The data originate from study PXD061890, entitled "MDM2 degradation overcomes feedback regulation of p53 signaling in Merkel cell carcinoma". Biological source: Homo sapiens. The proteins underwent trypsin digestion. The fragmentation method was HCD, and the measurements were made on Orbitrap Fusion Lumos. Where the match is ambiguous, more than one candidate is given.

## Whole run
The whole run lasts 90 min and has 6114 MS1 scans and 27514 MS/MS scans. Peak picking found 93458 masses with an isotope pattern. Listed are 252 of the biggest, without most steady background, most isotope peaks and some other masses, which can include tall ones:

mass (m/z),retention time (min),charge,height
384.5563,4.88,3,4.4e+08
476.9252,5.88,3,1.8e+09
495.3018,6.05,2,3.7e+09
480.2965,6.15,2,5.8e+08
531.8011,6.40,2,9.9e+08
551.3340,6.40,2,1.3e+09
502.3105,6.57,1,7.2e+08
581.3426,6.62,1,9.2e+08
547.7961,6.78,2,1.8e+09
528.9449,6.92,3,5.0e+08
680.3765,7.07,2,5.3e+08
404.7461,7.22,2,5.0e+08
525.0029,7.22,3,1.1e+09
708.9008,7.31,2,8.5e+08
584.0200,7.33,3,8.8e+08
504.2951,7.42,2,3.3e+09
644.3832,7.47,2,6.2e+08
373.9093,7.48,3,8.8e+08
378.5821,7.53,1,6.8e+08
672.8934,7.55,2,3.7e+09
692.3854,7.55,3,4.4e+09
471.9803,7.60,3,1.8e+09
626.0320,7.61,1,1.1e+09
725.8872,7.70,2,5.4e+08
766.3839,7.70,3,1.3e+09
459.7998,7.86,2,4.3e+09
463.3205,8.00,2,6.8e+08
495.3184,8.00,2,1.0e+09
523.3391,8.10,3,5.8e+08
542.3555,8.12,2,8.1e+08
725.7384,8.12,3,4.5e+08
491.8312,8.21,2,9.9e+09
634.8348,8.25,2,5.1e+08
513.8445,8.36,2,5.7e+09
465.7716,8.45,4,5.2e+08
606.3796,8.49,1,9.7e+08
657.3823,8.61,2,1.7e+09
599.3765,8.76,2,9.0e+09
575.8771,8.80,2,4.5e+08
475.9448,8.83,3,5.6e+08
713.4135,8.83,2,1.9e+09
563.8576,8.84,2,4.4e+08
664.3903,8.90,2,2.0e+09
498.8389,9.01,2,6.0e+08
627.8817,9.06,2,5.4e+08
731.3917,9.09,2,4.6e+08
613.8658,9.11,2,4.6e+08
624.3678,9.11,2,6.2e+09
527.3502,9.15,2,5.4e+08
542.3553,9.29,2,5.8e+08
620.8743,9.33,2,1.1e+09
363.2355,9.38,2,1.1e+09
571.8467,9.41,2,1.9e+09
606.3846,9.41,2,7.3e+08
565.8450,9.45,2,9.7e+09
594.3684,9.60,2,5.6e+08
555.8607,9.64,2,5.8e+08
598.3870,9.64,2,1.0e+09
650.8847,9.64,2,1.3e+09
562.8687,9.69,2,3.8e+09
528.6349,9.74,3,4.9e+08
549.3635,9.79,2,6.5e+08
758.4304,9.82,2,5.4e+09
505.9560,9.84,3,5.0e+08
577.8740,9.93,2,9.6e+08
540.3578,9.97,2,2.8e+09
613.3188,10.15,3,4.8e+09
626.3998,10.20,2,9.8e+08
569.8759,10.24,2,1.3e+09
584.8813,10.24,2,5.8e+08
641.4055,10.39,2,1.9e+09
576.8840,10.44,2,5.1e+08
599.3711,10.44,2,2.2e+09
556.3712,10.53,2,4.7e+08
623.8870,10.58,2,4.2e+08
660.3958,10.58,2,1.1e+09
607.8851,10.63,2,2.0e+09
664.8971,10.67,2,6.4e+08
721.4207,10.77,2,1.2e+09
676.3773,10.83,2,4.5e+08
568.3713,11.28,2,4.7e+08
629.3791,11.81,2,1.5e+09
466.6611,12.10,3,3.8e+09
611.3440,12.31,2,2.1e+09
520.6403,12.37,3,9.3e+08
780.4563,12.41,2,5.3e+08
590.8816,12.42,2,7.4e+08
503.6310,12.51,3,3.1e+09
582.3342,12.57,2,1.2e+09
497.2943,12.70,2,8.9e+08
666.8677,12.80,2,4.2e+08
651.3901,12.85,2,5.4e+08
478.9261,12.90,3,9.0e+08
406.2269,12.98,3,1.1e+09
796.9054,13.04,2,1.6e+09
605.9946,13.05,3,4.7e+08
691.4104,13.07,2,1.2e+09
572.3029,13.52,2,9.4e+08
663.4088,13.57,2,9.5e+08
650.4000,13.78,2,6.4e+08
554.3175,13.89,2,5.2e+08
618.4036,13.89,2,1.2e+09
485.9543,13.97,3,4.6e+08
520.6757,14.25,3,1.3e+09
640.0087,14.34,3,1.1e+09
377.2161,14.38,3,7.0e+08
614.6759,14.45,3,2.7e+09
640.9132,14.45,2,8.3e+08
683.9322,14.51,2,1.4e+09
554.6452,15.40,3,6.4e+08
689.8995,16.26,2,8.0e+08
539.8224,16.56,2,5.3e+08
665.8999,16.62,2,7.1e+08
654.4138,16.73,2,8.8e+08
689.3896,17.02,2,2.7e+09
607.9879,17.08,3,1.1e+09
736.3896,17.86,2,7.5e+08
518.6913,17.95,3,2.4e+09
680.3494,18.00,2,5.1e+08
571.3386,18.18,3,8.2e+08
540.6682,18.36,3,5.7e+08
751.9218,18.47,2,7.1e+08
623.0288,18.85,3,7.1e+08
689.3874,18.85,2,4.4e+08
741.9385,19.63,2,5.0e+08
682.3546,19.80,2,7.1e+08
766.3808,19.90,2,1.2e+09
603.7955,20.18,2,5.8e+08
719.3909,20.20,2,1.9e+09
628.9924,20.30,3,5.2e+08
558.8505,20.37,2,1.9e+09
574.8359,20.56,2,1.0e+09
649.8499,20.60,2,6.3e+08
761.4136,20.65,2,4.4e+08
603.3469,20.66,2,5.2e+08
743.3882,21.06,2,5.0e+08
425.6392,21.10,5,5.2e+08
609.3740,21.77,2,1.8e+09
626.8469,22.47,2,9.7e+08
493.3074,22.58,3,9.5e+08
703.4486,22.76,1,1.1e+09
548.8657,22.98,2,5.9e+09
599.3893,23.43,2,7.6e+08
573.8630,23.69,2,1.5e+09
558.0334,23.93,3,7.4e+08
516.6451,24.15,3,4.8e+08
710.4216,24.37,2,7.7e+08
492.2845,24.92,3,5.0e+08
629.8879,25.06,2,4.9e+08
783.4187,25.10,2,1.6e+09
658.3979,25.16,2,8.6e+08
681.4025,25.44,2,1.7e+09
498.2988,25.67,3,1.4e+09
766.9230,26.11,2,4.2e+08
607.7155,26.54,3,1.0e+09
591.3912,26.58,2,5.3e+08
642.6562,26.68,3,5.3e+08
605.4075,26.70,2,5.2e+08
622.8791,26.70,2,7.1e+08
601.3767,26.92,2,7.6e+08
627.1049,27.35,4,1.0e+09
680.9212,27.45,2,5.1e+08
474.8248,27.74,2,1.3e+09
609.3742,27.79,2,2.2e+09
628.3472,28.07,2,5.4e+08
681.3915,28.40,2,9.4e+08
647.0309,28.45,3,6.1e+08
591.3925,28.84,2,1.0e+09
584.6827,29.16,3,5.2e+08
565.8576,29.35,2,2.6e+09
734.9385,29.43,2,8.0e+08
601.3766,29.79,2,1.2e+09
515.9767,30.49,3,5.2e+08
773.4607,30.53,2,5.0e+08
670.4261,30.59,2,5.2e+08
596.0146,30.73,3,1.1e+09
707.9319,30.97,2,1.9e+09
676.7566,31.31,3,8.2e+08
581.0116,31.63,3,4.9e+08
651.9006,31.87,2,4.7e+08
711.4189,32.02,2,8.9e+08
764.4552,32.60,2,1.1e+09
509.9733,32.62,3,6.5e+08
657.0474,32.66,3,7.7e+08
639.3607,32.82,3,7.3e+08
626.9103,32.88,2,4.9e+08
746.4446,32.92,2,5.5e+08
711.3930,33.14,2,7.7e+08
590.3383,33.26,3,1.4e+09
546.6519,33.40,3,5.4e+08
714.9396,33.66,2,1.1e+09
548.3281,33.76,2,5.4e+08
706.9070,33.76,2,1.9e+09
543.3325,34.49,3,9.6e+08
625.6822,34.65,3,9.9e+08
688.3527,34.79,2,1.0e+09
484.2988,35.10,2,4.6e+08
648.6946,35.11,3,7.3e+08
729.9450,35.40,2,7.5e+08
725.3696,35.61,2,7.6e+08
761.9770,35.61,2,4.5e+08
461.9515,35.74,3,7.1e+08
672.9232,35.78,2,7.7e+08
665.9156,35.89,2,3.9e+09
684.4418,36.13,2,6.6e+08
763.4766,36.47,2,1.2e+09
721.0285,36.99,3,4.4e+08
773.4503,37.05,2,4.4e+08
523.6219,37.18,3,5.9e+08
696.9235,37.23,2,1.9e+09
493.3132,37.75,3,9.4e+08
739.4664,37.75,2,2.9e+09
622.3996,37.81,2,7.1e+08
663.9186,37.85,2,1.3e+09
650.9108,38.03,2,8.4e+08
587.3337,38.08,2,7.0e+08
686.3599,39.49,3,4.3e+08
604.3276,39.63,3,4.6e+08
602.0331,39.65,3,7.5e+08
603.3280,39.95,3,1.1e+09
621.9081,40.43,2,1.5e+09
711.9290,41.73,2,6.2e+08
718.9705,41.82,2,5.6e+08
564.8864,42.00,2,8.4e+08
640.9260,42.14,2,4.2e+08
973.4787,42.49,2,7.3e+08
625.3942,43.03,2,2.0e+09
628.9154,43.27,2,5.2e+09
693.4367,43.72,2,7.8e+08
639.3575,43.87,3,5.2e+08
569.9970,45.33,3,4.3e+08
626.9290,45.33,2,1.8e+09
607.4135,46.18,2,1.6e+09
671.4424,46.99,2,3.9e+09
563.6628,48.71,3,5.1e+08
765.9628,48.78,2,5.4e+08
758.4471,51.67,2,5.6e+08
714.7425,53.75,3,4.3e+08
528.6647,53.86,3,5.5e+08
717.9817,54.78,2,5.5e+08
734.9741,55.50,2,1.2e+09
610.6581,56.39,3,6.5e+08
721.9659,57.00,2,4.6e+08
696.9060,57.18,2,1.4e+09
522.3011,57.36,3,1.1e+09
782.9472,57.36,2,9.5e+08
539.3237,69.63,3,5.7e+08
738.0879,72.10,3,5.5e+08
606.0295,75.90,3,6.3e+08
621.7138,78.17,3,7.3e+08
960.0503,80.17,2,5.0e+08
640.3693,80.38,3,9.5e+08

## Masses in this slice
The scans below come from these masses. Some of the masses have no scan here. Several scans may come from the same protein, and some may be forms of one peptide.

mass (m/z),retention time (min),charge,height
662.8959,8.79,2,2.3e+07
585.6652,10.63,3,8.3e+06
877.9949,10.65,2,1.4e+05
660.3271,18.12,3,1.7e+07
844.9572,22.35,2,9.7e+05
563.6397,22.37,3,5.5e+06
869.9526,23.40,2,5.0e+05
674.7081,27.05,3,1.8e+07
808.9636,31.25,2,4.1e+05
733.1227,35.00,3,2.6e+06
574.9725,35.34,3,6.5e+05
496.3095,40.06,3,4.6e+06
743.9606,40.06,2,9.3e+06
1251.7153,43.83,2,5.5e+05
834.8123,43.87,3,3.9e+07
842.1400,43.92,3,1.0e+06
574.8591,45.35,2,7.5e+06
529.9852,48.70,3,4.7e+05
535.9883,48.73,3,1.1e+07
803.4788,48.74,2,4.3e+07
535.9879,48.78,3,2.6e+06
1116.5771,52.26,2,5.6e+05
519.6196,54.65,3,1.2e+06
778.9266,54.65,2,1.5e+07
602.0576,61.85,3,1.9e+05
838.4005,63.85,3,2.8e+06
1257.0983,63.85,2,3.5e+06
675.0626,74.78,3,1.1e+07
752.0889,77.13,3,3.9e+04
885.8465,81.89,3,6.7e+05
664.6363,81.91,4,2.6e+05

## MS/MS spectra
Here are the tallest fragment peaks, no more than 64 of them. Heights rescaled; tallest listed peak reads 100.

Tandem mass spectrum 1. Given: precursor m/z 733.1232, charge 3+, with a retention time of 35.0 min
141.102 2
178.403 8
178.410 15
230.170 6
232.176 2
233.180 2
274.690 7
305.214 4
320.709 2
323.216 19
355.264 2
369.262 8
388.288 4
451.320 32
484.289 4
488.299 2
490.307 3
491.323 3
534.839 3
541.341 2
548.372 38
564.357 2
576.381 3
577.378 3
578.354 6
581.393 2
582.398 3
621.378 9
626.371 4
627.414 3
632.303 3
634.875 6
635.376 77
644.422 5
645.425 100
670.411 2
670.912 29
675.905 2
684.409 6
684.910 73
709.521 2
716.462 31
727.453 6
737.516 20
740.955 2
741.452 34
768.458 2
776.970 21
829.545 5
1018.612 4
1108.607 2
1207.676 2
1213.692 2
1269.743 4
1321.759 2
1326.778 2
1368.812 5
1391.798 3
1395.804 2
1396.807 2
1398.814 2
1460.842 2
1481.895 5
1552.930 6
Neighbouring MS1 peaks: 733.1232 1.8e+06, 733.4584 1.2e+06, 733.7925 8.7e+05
Peptide call: (+304.21)-K(+304.21)PFSSNVIAPPK(+304.21) (very strong)
Protein: Cytoplasmic polyadenylation element-binding protein 3 (CPEB3, Q8NE35)
Fragment matches: {"451.320": "y1", "548.372": "y2", "274.690": "y2++", "645.425": "y3", "323.216": "y3++", "716.462": "y4", "829.545": "y5", "1460.842": "y11", "737.516": "b1", "369.262": "b1++", "491.323": "b3++", "534.839": "b4++", "578.354": "b5++", "1269.743": "b6", "635.376": "b6++", "1368.812": "b7", "684.910": "b7++", "1481.895": "b8", "741.452": "b8++", "1552.930": "b9", "776.970": "b9++", "627.414": "y3-H2O", "626.371": "b6-H2O++", "675.905": "b7-H2O++", "768.458": "b9-NH3++", "709.521": "a1", "727.453": "prec-NH3+++", "632.303": "int(PFSSNV)", "305.214": "tag ion"}

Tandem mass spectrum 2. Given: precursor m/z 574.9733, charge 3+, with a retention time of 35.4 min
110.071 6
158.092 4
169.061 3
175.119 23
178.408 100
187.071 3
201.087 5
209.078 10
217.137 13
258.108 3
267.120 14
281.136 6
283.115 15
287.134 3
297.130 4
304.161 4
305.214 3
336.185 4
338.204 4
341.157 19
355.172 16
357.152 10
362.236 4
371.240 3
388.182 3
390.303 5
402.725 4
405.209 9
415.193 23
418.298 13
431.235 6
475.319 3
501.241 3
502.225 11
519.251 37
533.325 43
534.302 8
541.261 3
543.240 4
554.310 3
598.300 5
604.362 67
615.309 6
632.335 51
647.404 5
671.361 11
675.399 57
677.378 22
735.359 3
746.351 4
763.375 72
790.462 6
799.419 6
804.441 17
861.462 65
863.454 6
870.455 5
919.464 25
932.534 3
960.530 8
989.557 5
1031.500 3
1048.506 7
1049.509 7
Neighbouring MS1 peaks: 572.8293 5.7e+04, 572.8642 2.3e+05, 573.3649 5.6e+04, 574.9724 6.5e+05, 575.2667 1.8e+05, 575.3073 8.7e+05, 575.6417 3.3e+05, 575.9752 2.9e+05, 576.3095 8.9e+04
Peptide call: (+304.21)-IDAAEGVMLNTER (very strong)
Protein: 116 kDa U5 small nuclear ribonucleoprotein component (EFTUD2, Q15029)
Fragment matches: {"175.119": "y1", "304.161": "y2", "405.209": "y3", "519.251": "y4", "632.335": "y5", "763.375": "y6", "919.464": "y8", "1048.506": "y9", "418.298": "b1", "533.325": "b2", "604.362": "b3", "675.399": "b4", "804.441": "b5", "861.462": "b6", "960.530": "b7", "158.092": "y1-NH3", "287.134": "y2-NH3", "388.182": "y3-NH3", "501.241": "y4-H2O", "502.225": "y4-NH3", "615.309": "y5-NH3", "746.351": "y6-NH3", "390.303": "a1", "647.404": "a4", "932.534": "a7", "187.071": "int(DA)", "201.087": "int(AE)", "258.108": "int(DAA)", "305.214": "tag ion", "1049.509": "y9 13C"}

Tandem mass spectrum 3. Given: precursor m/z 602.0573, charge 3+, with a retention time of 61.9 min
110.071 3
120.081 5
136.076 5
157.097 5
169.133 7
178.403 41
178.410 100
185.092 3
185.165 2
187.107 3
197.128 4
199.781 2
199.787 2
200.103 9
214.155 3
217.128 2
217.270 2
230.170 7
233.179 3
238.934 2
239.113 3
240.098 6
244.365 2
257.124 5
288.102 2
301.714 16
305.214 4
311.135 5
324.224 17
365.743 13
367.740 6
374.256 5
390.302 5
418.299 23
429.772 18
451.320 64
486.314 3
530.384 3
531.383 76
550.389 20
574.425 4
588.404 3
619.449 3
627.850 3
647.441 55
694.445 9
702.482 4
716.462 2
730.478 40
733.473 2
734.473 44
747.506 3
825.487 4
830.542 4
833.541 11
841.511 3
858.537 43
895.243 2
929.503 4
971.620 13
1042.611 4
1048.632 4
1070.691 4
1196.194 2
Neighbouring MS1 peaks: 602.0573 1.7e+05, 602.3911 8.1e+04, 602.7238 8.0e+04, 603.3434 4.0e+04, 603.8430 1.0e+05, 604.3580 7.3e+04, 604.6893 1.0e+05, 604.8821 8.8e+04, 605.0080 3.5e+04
Peptide call: (+304.21)-LLAQQLVSPVK(+304.21) (very strong)
Protein: Malonyl-CoA-acyl carrier protein transacylase, mitochondrial (MCAT, Q8IVS2)
Fragment matches: {"451.320": "y1", "550.389": "y2", "647.441": "y3", "324.224": "y3++", "734.473": "y4", "367.740": "y4++", "833.541": "y5", "418.299": "b1", "531.383": "b2", "730.478": "b4", "858.537": "b5", "971.620": "b6", "1070.691": "b7", "716.462": "y4-H2O", "841.511": "b5-NH3", "390.302": "a1", "574.425": "a3", "702.482": "a4", "830.542": "a5", "157.097": "int(SP-CO)", "169.133": "int(PV-CO)", "185.092": "int(SP)", "187.107": "int(VS)", "197.128": "int(PV)", "200.103": "int(AQ)", "257.124": "int(QQ)", "305.214": "tag ion"}

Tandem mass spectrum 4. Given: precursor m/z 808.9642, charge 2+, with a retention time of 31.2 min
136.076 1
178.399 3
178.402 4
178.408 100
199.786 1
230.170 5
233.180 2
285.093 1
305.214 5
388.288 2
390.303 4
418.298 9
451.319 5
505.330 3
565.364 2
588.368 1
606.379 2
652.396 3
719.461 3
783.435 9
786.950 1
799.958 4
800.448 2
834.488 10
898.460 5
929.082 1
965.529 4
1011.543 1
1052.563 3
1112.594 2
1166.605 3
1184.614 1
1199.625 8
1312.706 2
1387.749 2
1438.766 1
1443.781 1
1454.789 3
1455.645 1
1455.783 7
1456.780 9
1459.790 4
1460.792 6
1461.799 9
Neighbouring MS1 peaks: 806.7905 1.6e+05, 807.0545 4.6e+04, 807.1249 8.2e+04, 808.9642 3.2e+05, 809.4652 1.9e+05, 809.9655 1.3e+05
Peptide call: not identified

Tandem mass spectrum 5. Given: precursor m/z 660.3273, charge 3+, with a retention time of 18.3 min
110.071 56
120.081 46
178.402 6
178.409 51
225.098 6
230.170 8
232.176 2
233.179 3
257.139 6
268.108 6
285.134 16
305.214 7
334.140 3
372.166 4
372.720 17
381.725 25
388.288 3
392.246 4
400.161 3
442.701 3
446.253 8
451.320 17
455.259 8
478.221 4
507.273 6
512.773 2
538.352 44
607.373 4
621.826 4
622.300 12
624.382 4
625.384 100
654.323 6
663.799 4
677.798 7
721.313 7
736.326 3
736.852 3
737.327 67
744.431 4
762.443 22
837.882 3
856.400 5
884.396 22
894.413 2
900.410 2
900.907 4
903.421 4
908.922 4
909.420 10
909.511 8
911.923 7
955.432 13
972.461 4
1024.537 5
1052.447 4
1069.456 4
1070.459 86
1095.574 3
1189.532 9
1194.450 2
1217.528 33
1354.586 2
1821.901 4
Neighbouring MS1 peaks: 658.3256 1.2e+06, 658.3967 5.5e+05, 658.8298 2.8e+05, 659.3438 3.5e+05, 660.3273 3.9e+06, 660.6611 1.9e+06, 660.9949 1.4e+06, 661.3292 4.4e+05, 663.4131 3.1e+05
Peptide call: (+304.21)-SDDDFADFHSSK(+304.21) (very strong)
Protein: Synergin gamma (SYNRG, Q9UMZ2)
Fragment matches: {"451.320": "y1", "538.352": "y2", "625.384": "y3", "762.443": "y4", "381.725": "y4++", "909.511": "y5", "455.259": "y5++", "1024.537": "y6", "512.773": "y6++", "1095.574": "y7", "621.826": "y8++", "736.852": "y10++", "392.246": "b1", "507.273": "b2", "622.300": "b3", "737.327": "b4", "884.396": "b5", "955.432": "b6", "1070.459": "b7", "1217.528": "b8", "1354.586": "b9", "677.798": "b9++", "721.313": "b10++", "607.373": "y3-H2O", "744.431": "y4-H2O", "372.720": "y4-H2O++", "446.253": "y5-H2O++", "1052.447": "b7-H2O", "856.400": "a5", "1189.532": "a8", "654.323": "prec-H2O+++", "225.098": "int(HS)", "257.139": "int(FH-CO)", "285.134": "int(FH)", "334.140": "int(DFA)", "372.166": "int(FHS)", "400.161": "int(DFH)", "110.071": "Imm-H", "120.081": "Imm-F", "305.214": "tag ion"}

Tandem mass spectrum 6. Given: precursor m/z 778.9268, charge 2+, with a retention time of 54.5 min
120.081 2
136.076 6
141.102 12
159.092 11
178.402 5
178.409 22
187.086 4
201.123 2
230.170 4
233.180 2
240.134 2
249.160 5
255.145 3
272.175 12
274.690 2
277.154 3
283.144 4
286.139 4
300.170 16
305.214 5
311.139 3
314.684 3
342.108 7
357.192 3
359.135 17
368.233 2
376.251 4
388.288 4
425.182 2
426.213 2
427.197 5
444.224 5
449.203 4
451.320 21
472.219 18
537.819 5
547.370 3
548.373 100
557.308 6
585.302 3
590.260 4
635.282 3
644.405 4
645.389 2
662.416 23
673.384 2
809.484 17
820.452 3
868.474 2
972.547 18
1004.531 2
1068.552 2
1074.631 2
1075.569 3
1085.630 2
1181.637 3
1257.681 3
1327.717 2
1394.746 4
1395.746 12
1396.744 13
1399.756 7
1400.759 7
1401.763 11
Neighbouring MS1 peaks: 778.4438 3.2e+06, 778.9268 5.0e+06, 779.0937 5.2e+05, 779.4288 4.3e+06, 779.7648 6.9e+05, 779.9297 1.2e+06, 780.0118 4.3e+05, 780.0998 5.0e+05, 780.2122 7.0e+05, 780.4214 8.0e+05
Peptide call: LWGDIYFNPK(+304.21) (very strong)
Protein: 116 kDa U5 small nuclear ribonucleoprotein component (EFTUD2, Q15029)
Fragment matches: {"451.320": "y1", "548.373": "y2", "662.416": "y3", "809.484": "y4", "972.547": "y5", "1085.630": "y6", "1257.681": "y8", "300.170": "b2", "357.192": "b3", "472.219": "b4", "585.302": "b5", "644.405": "y3-H2O", "645.389": "y3-NH3", "272.175": "a2", "444.224": "a4", "557.308": "a5", "249.160": "int(IY-CO)", "277.154": "int(IY)", "283.144": "int(YF-CO)", "286.139": "int(GDI)", "311.139": "int(YF)", "359.135": "int(WGD)", "425.182": "int(YFN)", "449.203": "int(GDIY)", "120.081": "Imm-F", "136.076": "Imm-Y", "159.092": "Imm-W", "305.214": "tag ion"}

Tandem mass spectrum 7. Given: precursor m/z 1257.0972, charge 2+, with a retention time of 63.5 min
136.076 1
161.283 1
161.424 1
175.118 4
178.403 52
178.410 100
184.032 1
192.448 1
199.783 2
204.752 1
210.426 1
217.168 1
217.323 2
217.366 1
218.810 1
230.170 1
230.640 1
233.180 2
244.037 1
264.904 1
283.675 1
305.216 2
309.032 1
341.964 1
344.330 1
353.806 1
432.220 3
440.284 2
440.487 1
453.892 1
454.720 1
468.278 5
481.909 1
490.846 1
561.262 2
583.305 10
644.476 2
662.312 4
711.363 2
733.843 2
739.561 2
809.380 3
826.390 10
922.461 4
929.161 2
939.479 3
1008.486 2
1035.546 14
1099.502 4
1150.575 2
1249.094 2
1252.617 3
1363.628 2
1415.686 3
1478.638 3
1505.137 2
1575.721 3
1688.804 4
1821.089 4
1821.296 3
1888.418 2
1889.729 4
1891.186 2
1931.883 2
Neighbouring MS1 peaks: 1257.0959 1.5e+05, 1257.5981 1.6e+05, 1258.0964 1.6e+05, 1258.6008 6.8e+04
Peptide call: (+304.21)-YDQDLC(+57.02)YTDILFTEQER (very strong)
Protein: 116 kDa U5 small nuclear ribonucleoprotein component (EFTUD2, Q15029)
Fragment matches: {"175.118": "y1", "432.220": "y3", "561.262": "y4", "662.312": "y5", "809.380": "y6", "922.461": "y7", "1035.546": "y8", "1150.575": "y9", "468.278": "b1", "583.305": "b2", "711.363": "b3", "826.390": "b4", "939.479": "b5", "1099.502": "b6", "1478.638": "b9", "440.284": "a1", "136.076": "Imm-Y", "305.216": "tag ion"}

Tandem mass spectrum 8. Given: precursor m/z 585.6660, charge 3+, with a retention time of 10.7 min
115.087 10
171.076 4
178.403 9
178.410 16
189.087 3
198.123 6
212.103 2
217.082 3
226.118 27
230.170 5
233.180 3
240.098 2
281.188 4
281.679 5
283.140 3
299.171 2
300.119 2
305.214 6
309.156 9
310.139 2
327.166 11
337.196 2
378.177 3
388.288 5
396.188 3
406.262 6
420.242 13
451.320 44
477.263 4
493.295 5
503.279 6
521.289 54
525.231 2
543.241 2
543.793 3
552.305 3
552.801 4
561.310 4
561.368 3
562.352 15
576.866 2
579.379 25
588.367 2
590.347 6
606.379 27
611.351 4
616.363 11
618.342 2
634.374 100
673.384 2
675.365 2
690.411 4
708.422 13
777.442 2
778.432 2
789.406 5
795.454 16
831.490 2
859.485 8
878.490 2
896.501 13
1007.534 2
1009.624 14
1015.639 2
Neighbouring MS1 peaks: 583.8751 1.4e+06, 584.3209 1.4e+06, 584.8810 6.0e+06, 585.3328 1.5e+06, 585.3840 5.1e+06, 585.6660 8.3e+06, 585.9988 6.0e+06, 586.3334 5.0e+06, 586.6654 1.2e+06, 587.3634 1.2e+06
Peptide call: (+304.21)-DTIPQTSEQK(+304.21) (very strong)
Protein: Synergin gamma (SYNRG, Q9UMZ2)
Fragment matches: {"451.320": "y1", "579.379": "y2", "708.422": "y3", "795.454": "y4", "896.501": "y5", "561.310": "y7++", "420.242": "b1", "521.289": "b2", "634.374": "b3", "859.485": "b5", "561.368": "y2-H2O", "562.352": "y2-NH3", "281.679": "y2-NH3++", "690.411": "y3-H2O", "777.442": "y4-H2O", "778.432": "y4-NH3", "878.490": "y5-H2O", "1007.534": "y6-NH3", "552.305": "y7-H2O++", "552.801": "y7-NH3++", "503.279": "b2-H2O", "616.363": "b3-H2O", "493.295": "a2", "606.379": "a3", "831.490": "a5", "171.076": "int(TS-H2O)", "189.087": "int(TS)", "198.123": "int(PQ-CO)", "217.082": "int(SE)", "226.118": "int(PQ)", "309.156": "int(PQT-H2O)", "327.166": "int(PQT)", "543.241": "int(PQTSE)", "305.214": "tag ion"}

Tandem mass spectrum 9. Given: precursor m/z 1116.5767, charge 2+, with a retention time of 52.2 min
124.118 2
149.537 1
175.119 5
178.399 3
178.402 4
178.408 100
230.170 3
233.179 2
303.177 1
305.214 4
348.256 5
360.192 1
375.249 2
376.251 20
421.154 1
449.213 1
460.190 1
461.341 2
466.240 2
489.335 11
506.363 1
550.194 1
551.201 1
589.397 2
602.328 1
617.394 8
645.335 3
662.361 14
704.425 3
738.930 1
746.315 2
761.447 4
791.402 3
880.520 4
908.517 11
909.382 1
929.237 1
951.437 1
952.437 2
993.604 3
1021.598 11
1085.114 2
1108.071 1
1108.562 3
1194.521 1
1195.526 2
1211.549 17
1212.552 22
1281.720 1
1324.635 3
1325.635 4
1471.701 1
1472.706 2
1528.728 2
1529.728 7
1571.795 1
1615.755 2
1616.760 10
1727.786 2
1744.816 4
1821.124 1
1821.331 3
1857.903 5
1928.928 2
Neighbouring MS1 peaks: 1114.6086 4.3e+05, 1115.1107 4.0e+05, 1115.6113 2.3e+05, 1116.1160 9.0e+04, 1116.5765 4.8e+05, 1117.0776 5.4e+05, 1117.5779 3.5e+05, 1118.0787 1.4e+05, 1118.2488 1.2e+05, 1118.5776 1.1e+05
Peptide call: (+304.21)-ALQSGFLPYC(+57.02)EPVYQR (very strong)
Protein: Transportin-1 (TNPO1, Q92973) (or a close relative)
Fragment matches: {"175.119": "y1", "303.177": "y2", "466.240": "y3", "662.361": "y5", "791.402": "y6", "951.437": "y7", "1211.549": "y9", "1324.635": "y10", "1471.701": "y11", "1528.728": "y12", "1615.755": "y13", "376.251": "b1", "489.335": "b2", "617.394": "b3", "704.425": "b4", "761.447": "b5", "908.517": "b6", "1021.598": "b7", "1281.720": "b9", "449.213": "y3-NH3", "645.335": "y5-NH3", "1194.521": "y9-NH3", "348.256": "a1", "461.341": "a2", "589.397": "a3", "880.520": "a6", "993.604": "a7", "1108.071": "prec-NH3++", "360.192": "int(PVY)", "421.154": "int(PYC(+57.02))", "550.194": "int(PYC(+57.02)E)", "746.315": "int(PYC(+57.02)EPV)", "305.214": "tag ion", "1195.526": "y9-NH3 13C", "1212.552": "y9 13C", "1325.635": "y10 13C", "1472.706": "y11 13C"}

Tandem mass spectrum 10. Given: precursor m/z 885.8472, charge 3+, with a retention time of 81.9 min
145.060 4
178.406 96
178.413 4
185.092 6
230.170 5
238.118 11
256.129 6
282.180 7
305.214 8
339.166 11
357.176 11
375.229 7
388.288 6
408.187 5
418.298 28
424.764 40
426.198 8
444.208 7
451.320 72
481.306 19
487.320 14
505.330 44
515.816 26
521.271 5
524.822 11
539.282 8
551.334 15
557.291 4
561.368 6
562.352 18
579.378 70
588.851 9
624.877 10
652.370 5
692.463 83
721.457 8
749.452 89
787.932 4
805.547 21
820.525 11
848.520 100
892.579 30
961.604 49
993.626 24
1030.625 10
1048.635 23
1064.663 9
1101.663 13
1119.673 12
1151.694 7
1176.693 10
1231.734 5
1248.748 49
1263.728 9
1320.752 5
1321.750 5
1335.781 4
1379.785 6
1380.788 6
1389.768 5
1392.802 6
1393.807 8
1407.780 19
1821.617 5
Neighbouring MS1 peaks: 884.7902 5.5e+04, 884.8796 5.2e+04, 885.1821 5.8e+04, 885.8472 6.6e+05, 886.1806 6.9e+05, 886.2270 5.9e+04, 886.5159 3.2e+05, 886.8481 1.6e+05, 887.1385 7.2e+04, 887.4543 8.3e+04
Peptide call: (+304.21)-LSPFVLSAGSGSPSATSILQK(+304.21) (very strong)
Protein: Synergin gamma (SYNRG, Q9UMZ2)
Fragment matches: {"451.320": "y1", "579.378": "y2", "692.463": "y3", "805.547": "y4", "892.579": "y5", "993.626": "y6", "1064.663": "y7", "1151.694": "y8", "1248.748": "y9", "624.877": "y9++", "1335.781": "y10", "1392.802": "y11", "418.298": "b1", "505.330": "b2", "749.452": "b4", "848.520": "b5", "961.604": "b6", "1048.635": "b7", "1119.673": "b8", "1176.693": "b9", "1263.728": "b10", "1320.752": "b11", "1407.780": "b12", "561.368": "y2-H2O", "562.352": "y2-NH3", "487.320": "b2-H2O", "1030.625": "b7-H2O", "1101.663": "b8-H2O", "1389.768": "b12-H2O", "721.457": "a4", "820.525": "a5", "1379.785": "a12", "145.060": "int(GS)", "185.092": "int(SP)", "238.118": "int(PSA-H2O)", "256.129": "int(PSA)", "357.176": "int(PSAT)", "444.208": "int(PSATS)", "557.291": "int(PSATSI)", "305.214": "tag ion", "1321.750": "b11 13C", "1380.788": "a12 13C", "1393.807": "y11 13C"}

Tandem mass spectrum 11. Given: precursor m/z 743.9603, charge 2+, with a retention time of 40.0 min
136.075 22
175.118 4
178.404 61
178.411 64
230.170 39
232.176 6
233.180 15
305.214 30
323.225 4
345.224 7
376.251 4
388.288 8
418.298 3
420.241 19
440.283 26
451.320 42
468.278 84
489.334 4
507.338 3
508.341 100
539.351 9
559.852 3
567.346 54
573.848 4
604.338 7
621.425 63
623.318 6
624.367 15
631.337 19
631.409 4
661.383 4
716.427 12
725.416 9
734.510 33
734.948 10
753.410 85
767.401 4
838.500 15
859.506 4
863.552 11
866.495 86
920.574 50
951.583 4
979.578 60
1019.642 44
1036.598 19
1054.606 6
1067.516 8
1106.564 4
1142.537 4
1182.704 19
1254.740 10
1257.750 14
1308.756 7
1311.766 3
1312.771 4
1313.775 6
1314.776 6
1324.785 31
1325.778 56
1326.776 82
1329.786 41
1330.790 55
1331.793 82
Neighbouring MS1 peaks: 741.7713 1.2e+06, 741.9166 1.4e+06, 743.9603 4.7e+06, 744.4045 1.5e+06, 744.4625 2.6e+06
Peptide call: (+304.21)-YVGEIIGK(+304.21) (very strong)
Protein: ATP synthase F(0) complex subunit g, mitochondrial (ATP5MG, O75964)
Fragment matches: {"451.320": "y1", "508.341": "y2", "621.425": "y3", "734.510": "y4", "863.552": "y5", "920.574": "y6", "1019.642": "y7", "468.278": "b1", "567.346": "b2", "624.367": "b3", "753.410": "b4", "866.495": "b5", "979.578": "b6", "1036.598": "b7", "440.283": "a1", "539.351": "a2", "725.416": "a4", "838.500": "a5", "951.583": "a6", "734.948": "prec-H2O++", "136.075": "Imm-Y", "305.214": "tag ion"}

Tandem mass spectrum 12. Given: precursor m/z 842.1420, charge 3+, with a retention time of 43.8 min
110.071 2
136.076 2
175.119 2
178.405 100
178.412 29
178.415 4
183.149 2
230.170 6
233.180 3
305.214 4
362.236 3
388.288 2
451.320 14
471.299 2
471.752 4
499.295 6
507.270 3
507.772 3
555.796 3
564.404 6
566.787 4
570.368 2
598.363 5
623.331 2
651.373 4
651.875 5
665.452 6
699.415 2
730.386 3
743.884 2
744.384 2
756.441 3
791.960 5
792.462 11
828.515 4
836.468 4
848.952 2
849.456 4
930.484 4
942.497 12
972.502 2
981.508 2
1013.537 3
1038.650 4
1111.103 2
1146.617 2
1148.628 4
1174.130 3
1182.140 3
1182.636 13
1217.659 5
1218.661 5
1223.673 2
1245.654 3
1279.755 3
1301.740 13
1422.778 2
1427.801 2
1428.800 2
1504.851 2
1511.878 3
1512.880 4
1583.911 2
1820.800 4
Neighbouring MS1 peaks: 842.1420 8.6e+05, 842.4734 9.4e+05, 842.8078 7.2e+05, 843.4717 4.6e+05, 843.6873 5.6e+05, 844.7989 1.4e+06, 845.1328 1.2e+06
Peptide call: no confident match

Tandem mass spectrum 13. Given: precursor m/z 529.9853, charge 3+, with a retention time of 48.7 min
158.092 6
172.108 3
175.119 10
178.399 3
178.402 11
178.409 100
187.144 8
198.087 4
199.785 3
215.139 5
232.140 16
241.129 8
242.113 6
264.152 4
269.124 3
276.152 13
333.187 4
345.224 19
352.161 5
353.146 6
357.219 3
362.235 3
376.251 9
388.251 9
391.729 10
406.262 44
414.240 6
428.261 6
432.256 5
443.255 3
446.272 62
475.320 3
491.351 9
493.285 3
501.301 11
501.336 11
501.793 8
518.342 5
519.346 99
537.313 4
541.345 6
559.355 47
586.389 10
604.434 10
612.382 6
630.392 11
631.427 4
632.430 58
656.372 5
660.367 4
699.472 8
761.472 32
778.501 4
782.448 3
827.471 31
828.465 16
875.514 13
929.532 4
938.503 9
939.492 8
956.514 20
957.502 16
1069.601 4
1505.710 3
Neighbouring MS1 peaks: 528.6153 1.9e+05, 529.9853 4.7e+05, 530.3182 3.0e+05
Peptide call: (+304.21)-TLLENT(-18.01)AITIGR (strong)
Protein: Transportin-1 (TNPO1, Q92973)
Fragment matches: {"175.119": "y1", "232.140": "y2", "345.224": "y3", "446.272": "y4", "559.355": "y5", "630.392": "y6", "357.219": "y7++", "827.471": "y8", "414.240": "y8++", "956.514": "y9", "1069.601": "y10", "406.262": "b1", "519.346": "b2", "632.430": "b3", "761.472": "b4", "875.514": "b5", "158.092": "y1-NH3", "428.261": "y4-H2O", "541.345": "y5-H2O", "612.382": "y6-H2O", "938.503": "y9-H2O", "939.492": "y9-NH3", "501.336": "b2-H2O", "491.351": "a2", "604.434": "a3", "187.144": "int(IT-CO)", "198.087": "int(NT(-18.01))", "215.139": "int(IT)", "269.124": "int(NT(-18.01)A)"}

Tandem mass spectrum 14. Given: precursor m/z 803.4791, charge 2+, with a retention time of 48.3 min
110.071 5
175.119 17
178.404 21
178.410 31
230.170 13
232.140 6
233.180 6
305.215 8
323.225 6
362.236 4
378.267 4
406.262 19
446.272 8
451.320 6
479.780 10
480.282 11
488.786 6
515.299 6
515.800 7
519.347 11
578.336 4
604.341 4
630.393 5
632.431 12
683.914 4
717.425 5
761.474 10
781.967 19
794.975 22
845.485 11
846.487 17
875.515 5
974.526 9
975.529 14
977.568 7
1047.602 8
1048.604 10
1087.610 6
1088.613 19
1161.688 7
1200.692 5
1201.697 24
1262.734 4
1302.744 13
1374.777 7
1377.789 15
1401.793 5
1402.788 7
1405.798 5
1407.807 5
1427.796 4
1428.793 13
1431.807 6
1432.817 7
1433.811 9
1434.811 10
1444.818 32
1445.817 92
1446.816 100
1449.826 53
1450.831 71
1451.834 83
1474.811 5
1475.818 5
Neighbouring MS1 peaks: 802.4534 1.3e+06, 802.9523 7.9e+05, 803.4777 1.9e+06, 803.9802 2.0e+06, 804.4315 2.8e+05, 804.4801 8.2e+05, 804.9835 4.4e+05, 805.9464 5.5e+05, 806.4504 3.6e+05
Relative to scan 13, the neutral mass is about 18.01 Da heavier. Recurring here: that scan's b2, b3, b4, b5, y1, y2, y4 and y6. Shifted by that mass: that scan's y8 to 845.485, y9 to 974.526, y10 to 1087.610.
Peptide call: (+304.21)-TLLENTAITIGR (very strong)
Protein: Transportin-1 (TNPO1, Q92973)
Fragment matches: {"175.119": "y1", "232.140": "y2", "446.272": "y4", "630.393": "y6", "845.485": "y8", "974.526": "y9", "1087.610": "y10", "1200.692": "y11", "406.262": "b1", "519.347": "b2", "632.431": "b3", "761.474": "b4", "875.515": "b5", "1047.602": "b7", "378.267": "a1", "305.215": "tag ion", "1048.604": "b7 13C"}

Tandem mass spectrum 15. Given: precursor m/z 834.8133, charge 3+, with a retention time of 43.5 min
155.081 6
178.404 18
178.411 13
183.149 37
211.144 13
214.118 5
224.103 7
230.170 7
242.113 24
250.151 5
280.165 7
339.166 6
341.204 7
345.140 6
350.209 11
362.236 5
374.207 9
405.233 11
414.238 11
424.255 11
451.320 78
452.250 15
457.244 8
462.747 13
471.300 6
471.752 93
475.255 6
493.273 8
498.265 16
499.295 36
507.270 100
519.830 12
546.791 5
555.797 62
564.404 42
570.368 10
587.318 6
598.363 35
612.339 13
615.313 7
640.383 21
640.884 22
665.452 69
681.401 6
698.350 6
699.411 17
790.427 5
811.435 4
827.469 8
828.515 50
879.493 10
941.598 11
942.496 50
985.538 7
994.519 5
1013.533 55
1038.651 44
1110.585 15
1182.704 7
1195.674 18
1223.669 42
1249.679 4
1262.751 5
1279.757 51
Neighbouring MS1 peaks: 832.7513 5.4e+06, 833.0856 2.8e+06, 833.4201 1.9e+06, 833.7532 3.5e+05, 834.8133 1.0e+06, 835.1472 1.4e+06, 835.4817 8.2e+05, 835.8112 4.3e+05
Peptide call: (+304.21)-GHVTQDAPIPGSPLYTIK(+304.21) (very strong)
Protein: 116 kDa U5 small nuclear ribonucleoprotein component (EFTUD2, Q15029)
Fragment matches: {"451.320": "y1", "564.404": "y2", "665.452": "y3", "828.515": "y4", "941.598": "y5", "471.300": "y5++", "1038.651": "y6", "519.830": "y6++", "1182.704": "y8", "1279.757": "y9", "640.383": "y9++", "362.236": "b1", "499.295": "b2", "250.151": "b2++", "598.363": "b3", "699.411": "b4", "350.209": "b4++", "827.469": "b5", "414.238": "b5++", "942.496": "b6", "471.752": "b6++", "1013.533": "b7", "507.270": "b7++", "1110.585": "b8", "555.797": "b8++", "1223.669": "b9", "612.339": "b9++", "681.401": "b4-H2O", "341.204": "b4-H2O++", "405.233": "b5-H2O++", "462.747": "b6-H2O++", "498.265": "b7-H2O++", "546.791": "b8-H2O++", "570.368": "a3", "985.538": "a7", "1195.674": "a9", "155.081": "int(PG)", "183.149": "int(PI-CO)", "211.144": "int(PI)", "224.103": "int(PGS-H2O)", "242.113": "int(PGS)", "339.166": "int(PGSP)", "345.140": "int(TQD)", "374.207": "int(PLY)", "452.250": "int(PIPGS)", "475.255": "int(PLYT)", "615.313": "int(PGSPLY)", "640.884": "y9++ 13C"}

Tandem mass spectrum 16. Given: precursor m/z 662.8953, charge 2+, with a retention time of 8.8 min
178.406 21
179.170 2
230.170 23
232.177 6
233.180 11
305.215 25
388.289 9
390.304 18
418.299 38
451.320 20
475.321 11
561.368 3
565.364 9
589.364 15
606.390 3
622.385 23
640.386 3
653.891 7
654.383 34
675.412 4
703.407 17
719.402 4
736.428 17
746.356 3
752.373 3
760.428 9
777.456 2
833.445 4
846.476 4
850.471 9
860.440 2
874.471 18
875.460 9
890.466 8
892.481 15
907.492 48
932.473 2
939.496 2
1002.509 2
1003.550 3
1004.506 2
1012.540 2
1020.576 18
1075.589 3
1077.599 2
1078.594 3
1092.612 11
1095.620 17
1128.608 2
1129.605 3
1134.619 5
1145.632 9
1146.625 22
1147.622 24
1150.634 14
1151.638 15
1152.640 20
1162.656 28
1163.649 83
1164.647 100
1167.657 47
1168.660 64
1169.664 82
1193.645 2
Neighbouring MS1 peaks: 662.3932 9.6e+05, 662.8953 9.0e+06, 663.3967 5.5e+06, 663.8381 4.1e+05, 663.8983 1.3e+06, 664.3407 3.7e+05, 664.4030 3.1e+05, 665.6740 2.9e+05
Peptide call: (+304.21)-LGNNGNK(+304.21) (very strong)
Protein: Serine/arginine-rich splicing factor 3 (SRSF3, P84103)
Fragment matches: {"451.320": "y1", "565.364": "y2", "622.385": "y3", "736.428": "y4", "850.471": "y5", "907.492": "y6", "418.299": "b1", "475.321": "b2", "589.364": "b3", "703.407": "b4", "760.428": "b5", "874.471": "b6", "719.402": "y4-NH3", "833.445": "y5-NH3", "890.466": "y6-NH3", "390.304": "a1", "561.368": "a3", "675.412": "a4", "846.476": "a6", "653.891": "prec-H2O++", "654.383": "prec-NH3++", "305.215": "tag ion"}

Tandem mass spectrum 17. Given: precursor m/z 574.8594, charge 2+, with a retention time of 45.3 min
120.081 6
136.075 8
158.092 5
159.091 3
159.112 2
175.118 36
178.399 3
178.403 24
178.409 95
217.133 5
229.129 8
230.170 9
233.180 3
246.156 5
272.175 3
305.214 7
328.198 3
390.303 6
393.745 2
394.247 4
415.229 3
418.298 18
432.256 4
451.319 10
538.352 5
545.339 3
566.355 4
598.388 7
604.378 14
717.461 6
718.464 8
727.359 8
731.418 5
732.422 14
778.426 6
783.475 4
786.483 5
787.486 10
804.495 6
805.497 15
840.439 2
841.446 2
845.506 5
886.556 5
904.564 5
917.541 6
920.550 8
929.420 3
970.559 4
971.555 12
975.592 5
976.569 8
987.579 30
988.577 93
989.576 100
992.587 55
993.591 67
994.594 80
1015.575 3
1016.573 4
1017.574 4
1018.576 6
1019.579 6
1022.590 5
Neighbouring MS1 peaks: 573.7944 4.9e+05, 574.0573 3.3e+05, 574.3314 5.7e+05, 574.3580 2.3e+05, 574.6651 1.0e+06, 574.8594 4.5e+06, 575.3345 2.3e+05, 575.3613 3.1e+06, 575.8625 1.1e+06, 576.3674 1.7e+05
Peptide call: (+304.21)-LWISVAR (strong)
Protein: 116 kDa U5 small nuclear ribonucleoprotein component (EFTUD2, Q15029)
Fragment matches: {"175.118": "y1", "246.156": "y2", "432.256": "y4", "545.339": "y5", "731.418": "y6", "418.298": "b1", "604.378": "b2", "717.461": "b3", "804.495": "b4", "158.092": "y1-NH3", "229.129": "y2-NH3", "328.198": "y3-NH3", "415.229": "y4-NH3", "786.483": "b4-H2O", "390.303": "a1", "159.091": "Imm-W", "305.214": "tag ion"}

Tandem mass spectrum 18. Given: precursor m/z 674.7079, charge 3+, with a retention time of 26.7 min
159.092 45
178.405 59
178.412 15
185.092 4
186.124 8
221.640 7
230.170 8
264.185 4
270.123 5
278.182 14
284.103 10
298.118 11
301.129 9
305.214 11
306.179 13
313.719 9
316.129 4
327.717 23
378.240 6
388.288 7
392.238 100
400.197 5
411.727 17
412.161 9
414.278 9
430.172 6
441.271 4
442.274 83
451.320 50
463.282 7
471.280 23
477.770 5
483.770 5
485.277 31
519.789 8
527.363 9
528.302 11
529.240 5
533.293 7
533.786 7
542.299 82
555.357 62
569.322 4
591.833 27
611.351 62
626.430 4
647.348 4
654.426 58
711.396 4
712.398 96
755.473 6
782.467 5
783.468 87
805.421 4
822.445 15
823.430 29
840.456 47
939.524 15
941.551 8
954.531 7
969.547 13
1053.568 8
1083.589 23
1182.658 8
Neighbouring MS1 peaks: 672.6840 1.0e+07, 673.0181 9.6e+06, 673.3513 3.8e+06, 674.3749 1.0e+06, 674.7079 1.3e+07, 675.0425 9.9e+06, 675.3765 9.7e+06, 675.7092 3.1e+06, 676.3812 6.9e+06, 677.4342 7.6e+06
Peptide call: (+304.21)-HIVEWNVQTC(+57.02)K(+304.21) (very strong)
Protein: WD repeat-containing protein 43 (WDR43, Q15061)
Fragment matches: {"451.320": "y1", "611.351": "y2", "306.179": "y2++", "712.398": "y3", "840.456": "y4", "939.524": "y5", "1053.568": "y6", "442.274": "b1", "221.640": "b1++", "555.357": "b2", "278.182": "b2++", "654.426": "b3", "327.717": "b3++", "783.468": "b4", "392.238": "b4++", "969.547": "b5", "485.277": "b5++", "1083.589": "b6", "542.299": "b6++", "1182.658": "b7", "591.833": "b7++", "822.445": "y4-H2O", "823.430": "y4-NH3", "411.727": "y4-H2O++", "533.293": "b6-H2O++", "533.786": "b6-NH3++", "647.348": "b8-NH3++", "414.278": "a1", "527.363": "a2", "626.430": "a3", "755.473": "a4", "941.551": "a5", "298.118": "int(EW-H2O)", "301.129": "int(WN)", "316.129": "int(EW)", "400.197": "int(WNV)", "412.161": "int(EWN-H2O)", "430.172": "int(EWN)", "529.240": "int(VEWN)", "159.092": "Imm-W", "305.214": "tag ion"}

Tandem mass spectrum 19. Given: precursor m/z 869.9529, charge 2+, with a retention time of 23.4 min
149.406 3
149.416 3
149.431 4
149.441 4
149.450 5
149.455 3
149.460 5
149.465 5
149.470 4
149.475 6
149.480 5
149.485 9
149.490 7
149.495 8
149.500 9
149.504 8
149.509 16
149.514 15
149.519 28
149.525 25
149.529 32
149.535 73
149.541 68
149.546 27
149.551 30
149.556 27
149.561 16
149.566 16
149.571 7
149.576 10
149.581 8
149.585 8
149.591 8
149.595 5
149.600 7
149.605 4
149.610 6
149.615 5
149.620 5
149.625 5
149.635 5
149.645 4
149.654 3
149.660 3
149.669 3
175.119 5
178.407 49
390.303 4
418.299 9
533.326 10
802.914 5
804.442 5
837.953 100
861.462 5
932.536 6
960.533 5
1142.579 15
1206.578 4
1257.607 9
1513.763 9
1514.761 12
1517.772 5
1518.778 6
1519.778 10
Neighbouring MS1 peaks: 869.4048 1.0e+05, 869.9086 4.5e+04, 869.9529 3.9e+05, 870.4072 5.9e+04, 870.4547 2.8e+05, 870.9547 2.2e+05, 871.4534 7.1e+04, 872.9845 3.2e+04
Compared with scan 2, the neutral mass is about 15.99 Da heavier. Shared peaks include that scan's b1, b2, b5, b6, b7 and y1.
Peptide call: (+304.21)-IDAAEGVM(+15.99)LNTER (moderate)
Protein: 116 kDa U5 small nuclear ribonucleoprotein component (EFTUD2, Q15029), if the peptide is right
Fragment matches: {"175.119": "y1", "1206.578": "y11", "418.299": "b1", "533.326": "b2", "804.442": "b5", "861.462": "b6", "960.533": "b7", "1142.579": "y11-CH4SO", "1257.607": "y12-CH4SO", "390.303": "a1", "932.536": "a7", "837.953": "prec-CH4SO++"}

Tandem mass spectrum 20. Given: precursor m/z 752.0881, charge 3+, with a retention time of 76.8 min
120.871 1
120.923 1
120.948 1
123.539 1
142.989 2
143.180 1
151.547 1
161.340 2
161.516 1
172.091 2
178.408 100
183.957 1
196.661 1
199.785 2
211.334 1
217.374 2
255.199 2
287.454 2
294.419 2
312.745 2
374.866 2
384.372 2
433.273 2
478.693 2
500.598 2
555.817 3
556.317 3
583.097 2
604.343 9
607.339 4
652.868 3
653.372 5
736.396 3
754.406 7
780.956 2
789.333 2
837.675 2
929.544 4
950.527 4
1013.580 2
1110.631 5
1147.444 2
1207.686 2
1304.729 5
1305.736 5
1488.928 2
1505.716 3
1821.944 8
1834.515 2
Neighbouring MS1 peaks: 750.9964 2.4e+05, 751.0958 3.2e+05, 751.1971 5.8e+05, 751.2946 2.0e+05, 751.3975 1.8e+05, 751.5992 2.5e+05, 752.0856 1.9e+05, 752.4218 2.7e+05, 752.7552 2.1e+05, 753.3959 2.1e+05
Peptide call: (+304.21)-GASSFPVPPPGAQGVAELLR (strong)
Protein: Malonyl-CoA-acyl carrier protein transacylase, mitochondrial (MCAT, Q8IVS2)
Fragment matches: {"1013.580": "y10", "1110.631": "y11", "555.817": "y11++", "1207.686": "y12", "604.343": "y12++", "1304.729": "y13", "652.868": "y13++", "433.273": "b2", "607.339": "b4", "754.406": "b5", "950.527": "b7", "736.396": "b5-H2O", "556.317": "y11++ 13C", "653.372": "y13++ 13C", "1305.736": "y13 13C"}

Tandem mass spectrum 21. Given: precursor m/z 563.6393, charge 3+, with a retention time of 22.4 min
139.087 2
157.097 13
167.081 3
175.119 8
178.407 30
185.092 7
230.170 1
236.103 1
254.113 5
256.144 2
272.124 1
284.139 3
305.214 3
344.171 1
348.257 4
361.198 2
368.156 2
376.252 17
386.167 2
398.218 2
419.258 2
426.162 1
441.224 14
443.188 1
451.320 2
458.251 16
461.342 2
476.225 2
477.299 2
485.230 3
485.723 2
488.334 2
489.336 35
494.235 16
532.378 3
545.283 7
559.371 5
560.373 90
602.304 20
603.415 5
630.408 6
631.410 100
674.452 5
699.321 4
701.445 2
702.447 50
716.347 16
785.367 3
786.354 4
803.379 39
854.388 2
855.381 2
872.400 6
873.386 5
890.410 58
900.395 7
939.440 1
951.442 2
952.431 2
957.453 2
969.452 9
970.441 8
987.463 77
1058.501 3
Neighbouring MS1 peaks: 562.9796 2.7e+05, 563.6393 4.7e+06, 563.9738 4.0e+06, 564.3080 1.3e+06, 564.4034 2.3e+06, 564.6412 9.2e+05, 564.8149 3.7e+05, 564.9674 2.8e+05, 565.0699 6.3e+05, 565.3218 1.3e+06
Peptide call: (+304.21)-ALAAAPSSNGSPWR (very strong)
Protein: Large ribosomal subunit protein mL46 (MRPL46, Q9H2W6)
Fragment matches: {"175.119": "y1", "361.198": "y2", "458.251": "y3", "545.283": "y4", "602.304": "y5", "716.347": "y6", "803.379": "y7", "890.410": "y8", "987.463": "y9", "494.235": "y9++", "1058.501": "y10", "376.252": "b1", "489.336": "b2", "560.373": "b3", "631.410": "b4", "702.447": "b5", "344.171": "y2-NH3", "441.224": "y3-NH3", "699.321": "y6-NH3", "785.367": "y7-H2O", "786.354": "y7-NH3", "872.400": "y8-H2O", "873.386": "y8-NH3", "969.452": "y9-H2O", "970.441": "y9-NH3", "485.230": "y9-H2O++", "485.723": "y9-NH3++", "348.257": "a1", "461.342": "a2", "532.378": "a3", "603.415": "a4", "674.452": "a5", "157.097": "int(PS-CO)", "167.081": "int(PS-H2O)", "185.092": "int(PS)", "254.113": "int(PSS-H2O)", "256.144": "int(PW-CO)", "272.124": "int(PSS)", "284.139": "int(PW)", "386.167": "int(PSSN)", "443.188": "int(PSSNG)", "305.214": "tag ion"}

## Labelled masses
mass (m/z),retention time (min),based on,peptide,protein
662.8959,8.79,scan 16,(+304.21)-LGNNGNK(+304.21),SRSF3
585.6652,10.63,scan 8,(+304.21)-DTIPQTSEQK(+304.21),SYNRG
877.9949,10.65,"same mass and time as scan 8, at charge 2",(+304.21)-DTIPQTSEQK(+304.21),SYNRG
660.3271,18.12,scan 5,(+304.21)-SDDDFADFHSSK(+304.21),SYNRG
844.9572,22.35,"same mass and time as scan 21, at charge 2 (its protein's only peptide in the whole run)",(+304.21)-ALAAAPSSNGSPWR,MRPL46 (rests on one peptide)
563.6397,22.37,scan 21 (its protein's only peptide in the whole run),(+304.21)-ALAAAPSSNGSPWR,MRPL46 (rests on one peptide)
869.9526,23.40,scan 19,(+304.21)-IDAAEGVM(+15.99)LNTER (uncertain),"EFTUD2, if the peptide is right"
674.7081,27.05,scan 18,(+304.21)-HIVEWNVQTC(+57.02)K(+304.21),WDR43
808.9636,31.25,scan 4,unknown,-
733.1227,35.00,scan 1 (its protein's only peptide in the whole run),(+304.21)-K(+304.21)PFSSNVIAPPK(+304.21),CPEB3 (rests on one peptide)
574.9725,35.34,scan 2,(+304.21)-IDAAEGVMLNTER,EFTUD2
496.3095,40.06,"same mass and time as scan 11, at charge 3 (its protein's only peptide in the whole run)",(+304.21)-YVGEIIGK(+304.21),ATP5MG (rests on one peptide)
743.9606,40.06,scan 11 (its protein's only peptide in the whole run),(+304.21)-YVGEIIGK(+304.21),ATP5MG (rests on one peptide)
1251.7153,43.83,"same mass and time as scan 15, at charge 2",(+304.21)-GHVTQDAPIPGSPLYTIK(+304.21),EFTUD2
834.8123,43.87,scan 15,(+304.21)-GHVTQDAPIPGSPLYTIK(+304.21),EFTUD2
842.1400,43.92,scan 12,unknown,-
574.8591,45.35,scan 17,(+304.21)-LWISVAR,EFTUD2
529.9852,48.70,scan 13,(+304.21)-TLLENT(-18.01)AITIGR,TNPO1
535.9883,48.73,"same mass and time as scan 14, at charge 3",(+304.21)-TLLENTAITIGR,TNPO1
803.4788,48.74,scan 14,(+304.21)-TLLENTAITIGR,TNPO1
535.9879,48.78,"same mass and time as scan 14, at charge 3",(+304.21)-TLLENTAITIGR,TNPO1
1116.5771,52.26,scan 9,(+304.21)-ALQSGFLPYC(+57.02)EPVYQR,TNPO1 (or a close relative)
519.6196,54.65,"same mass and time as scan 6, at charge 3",LWGDIYFNPK(+304.21),EFTUD2
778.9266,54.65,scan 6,LWGDIYFNPK(+304.21),EFTUD2
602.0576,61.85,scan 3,(+304.21)-LLAQQLVSPVK(+304.21),MCAT
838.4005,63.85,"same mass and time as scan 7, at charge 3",(+304.21)-YDQDLC(+57.02)YTDILFTEQER,EFTUD2
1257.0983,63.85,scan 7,(+304.21)-YDQDLC(+57.02)YTDILFTEQER,EFTUD2
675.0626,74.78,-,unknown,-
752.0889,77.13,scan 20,(+304.21)-GASSFPVPPPGAQGVAELLR,MCAT
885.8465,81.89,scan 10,(+304.21)-LSPFVLSAGSGSPSATSILQK(+304.21),SYNRG
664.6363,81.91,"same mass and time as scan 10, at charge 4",(+304.21)-LSPFVLSAGSGSPSATSILQK(+304.21),SYNRG

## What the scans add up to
- Scans 2, 6, 7, 15 and 17: 5 peptides of 116 kDa U5 small nuclear ribonucleoprotein component (EFTUD2, Q15029). These scans cover residues 161-177, 229-241, 343-352, 530-536 and 855-872 of its 972 residues. Scan 19 may belong here too.
- Scans 3 and 20: 2 peptides of Malonyl-CoA-acyl carrier protein transacylase, mitochondrial (MCAT, Q8IVS2). These scans cover residues 21-40 and 315-325 of its 390 residues.
- Scans 5, 8 and 10: 3 peptides of Synergin gamma (SYNRG, Q9UMZ2). These scans cover residues 772-783, 908-928 and 969-978 of its 1314 residues.
- Scans 9, 13 and 14: 2 peptides of Transportin-1 (TNPO1, Q92973). These scans cover residues 604-619 and 774-785 of its 898 residues. 1 of the peptides could also come from a close relative.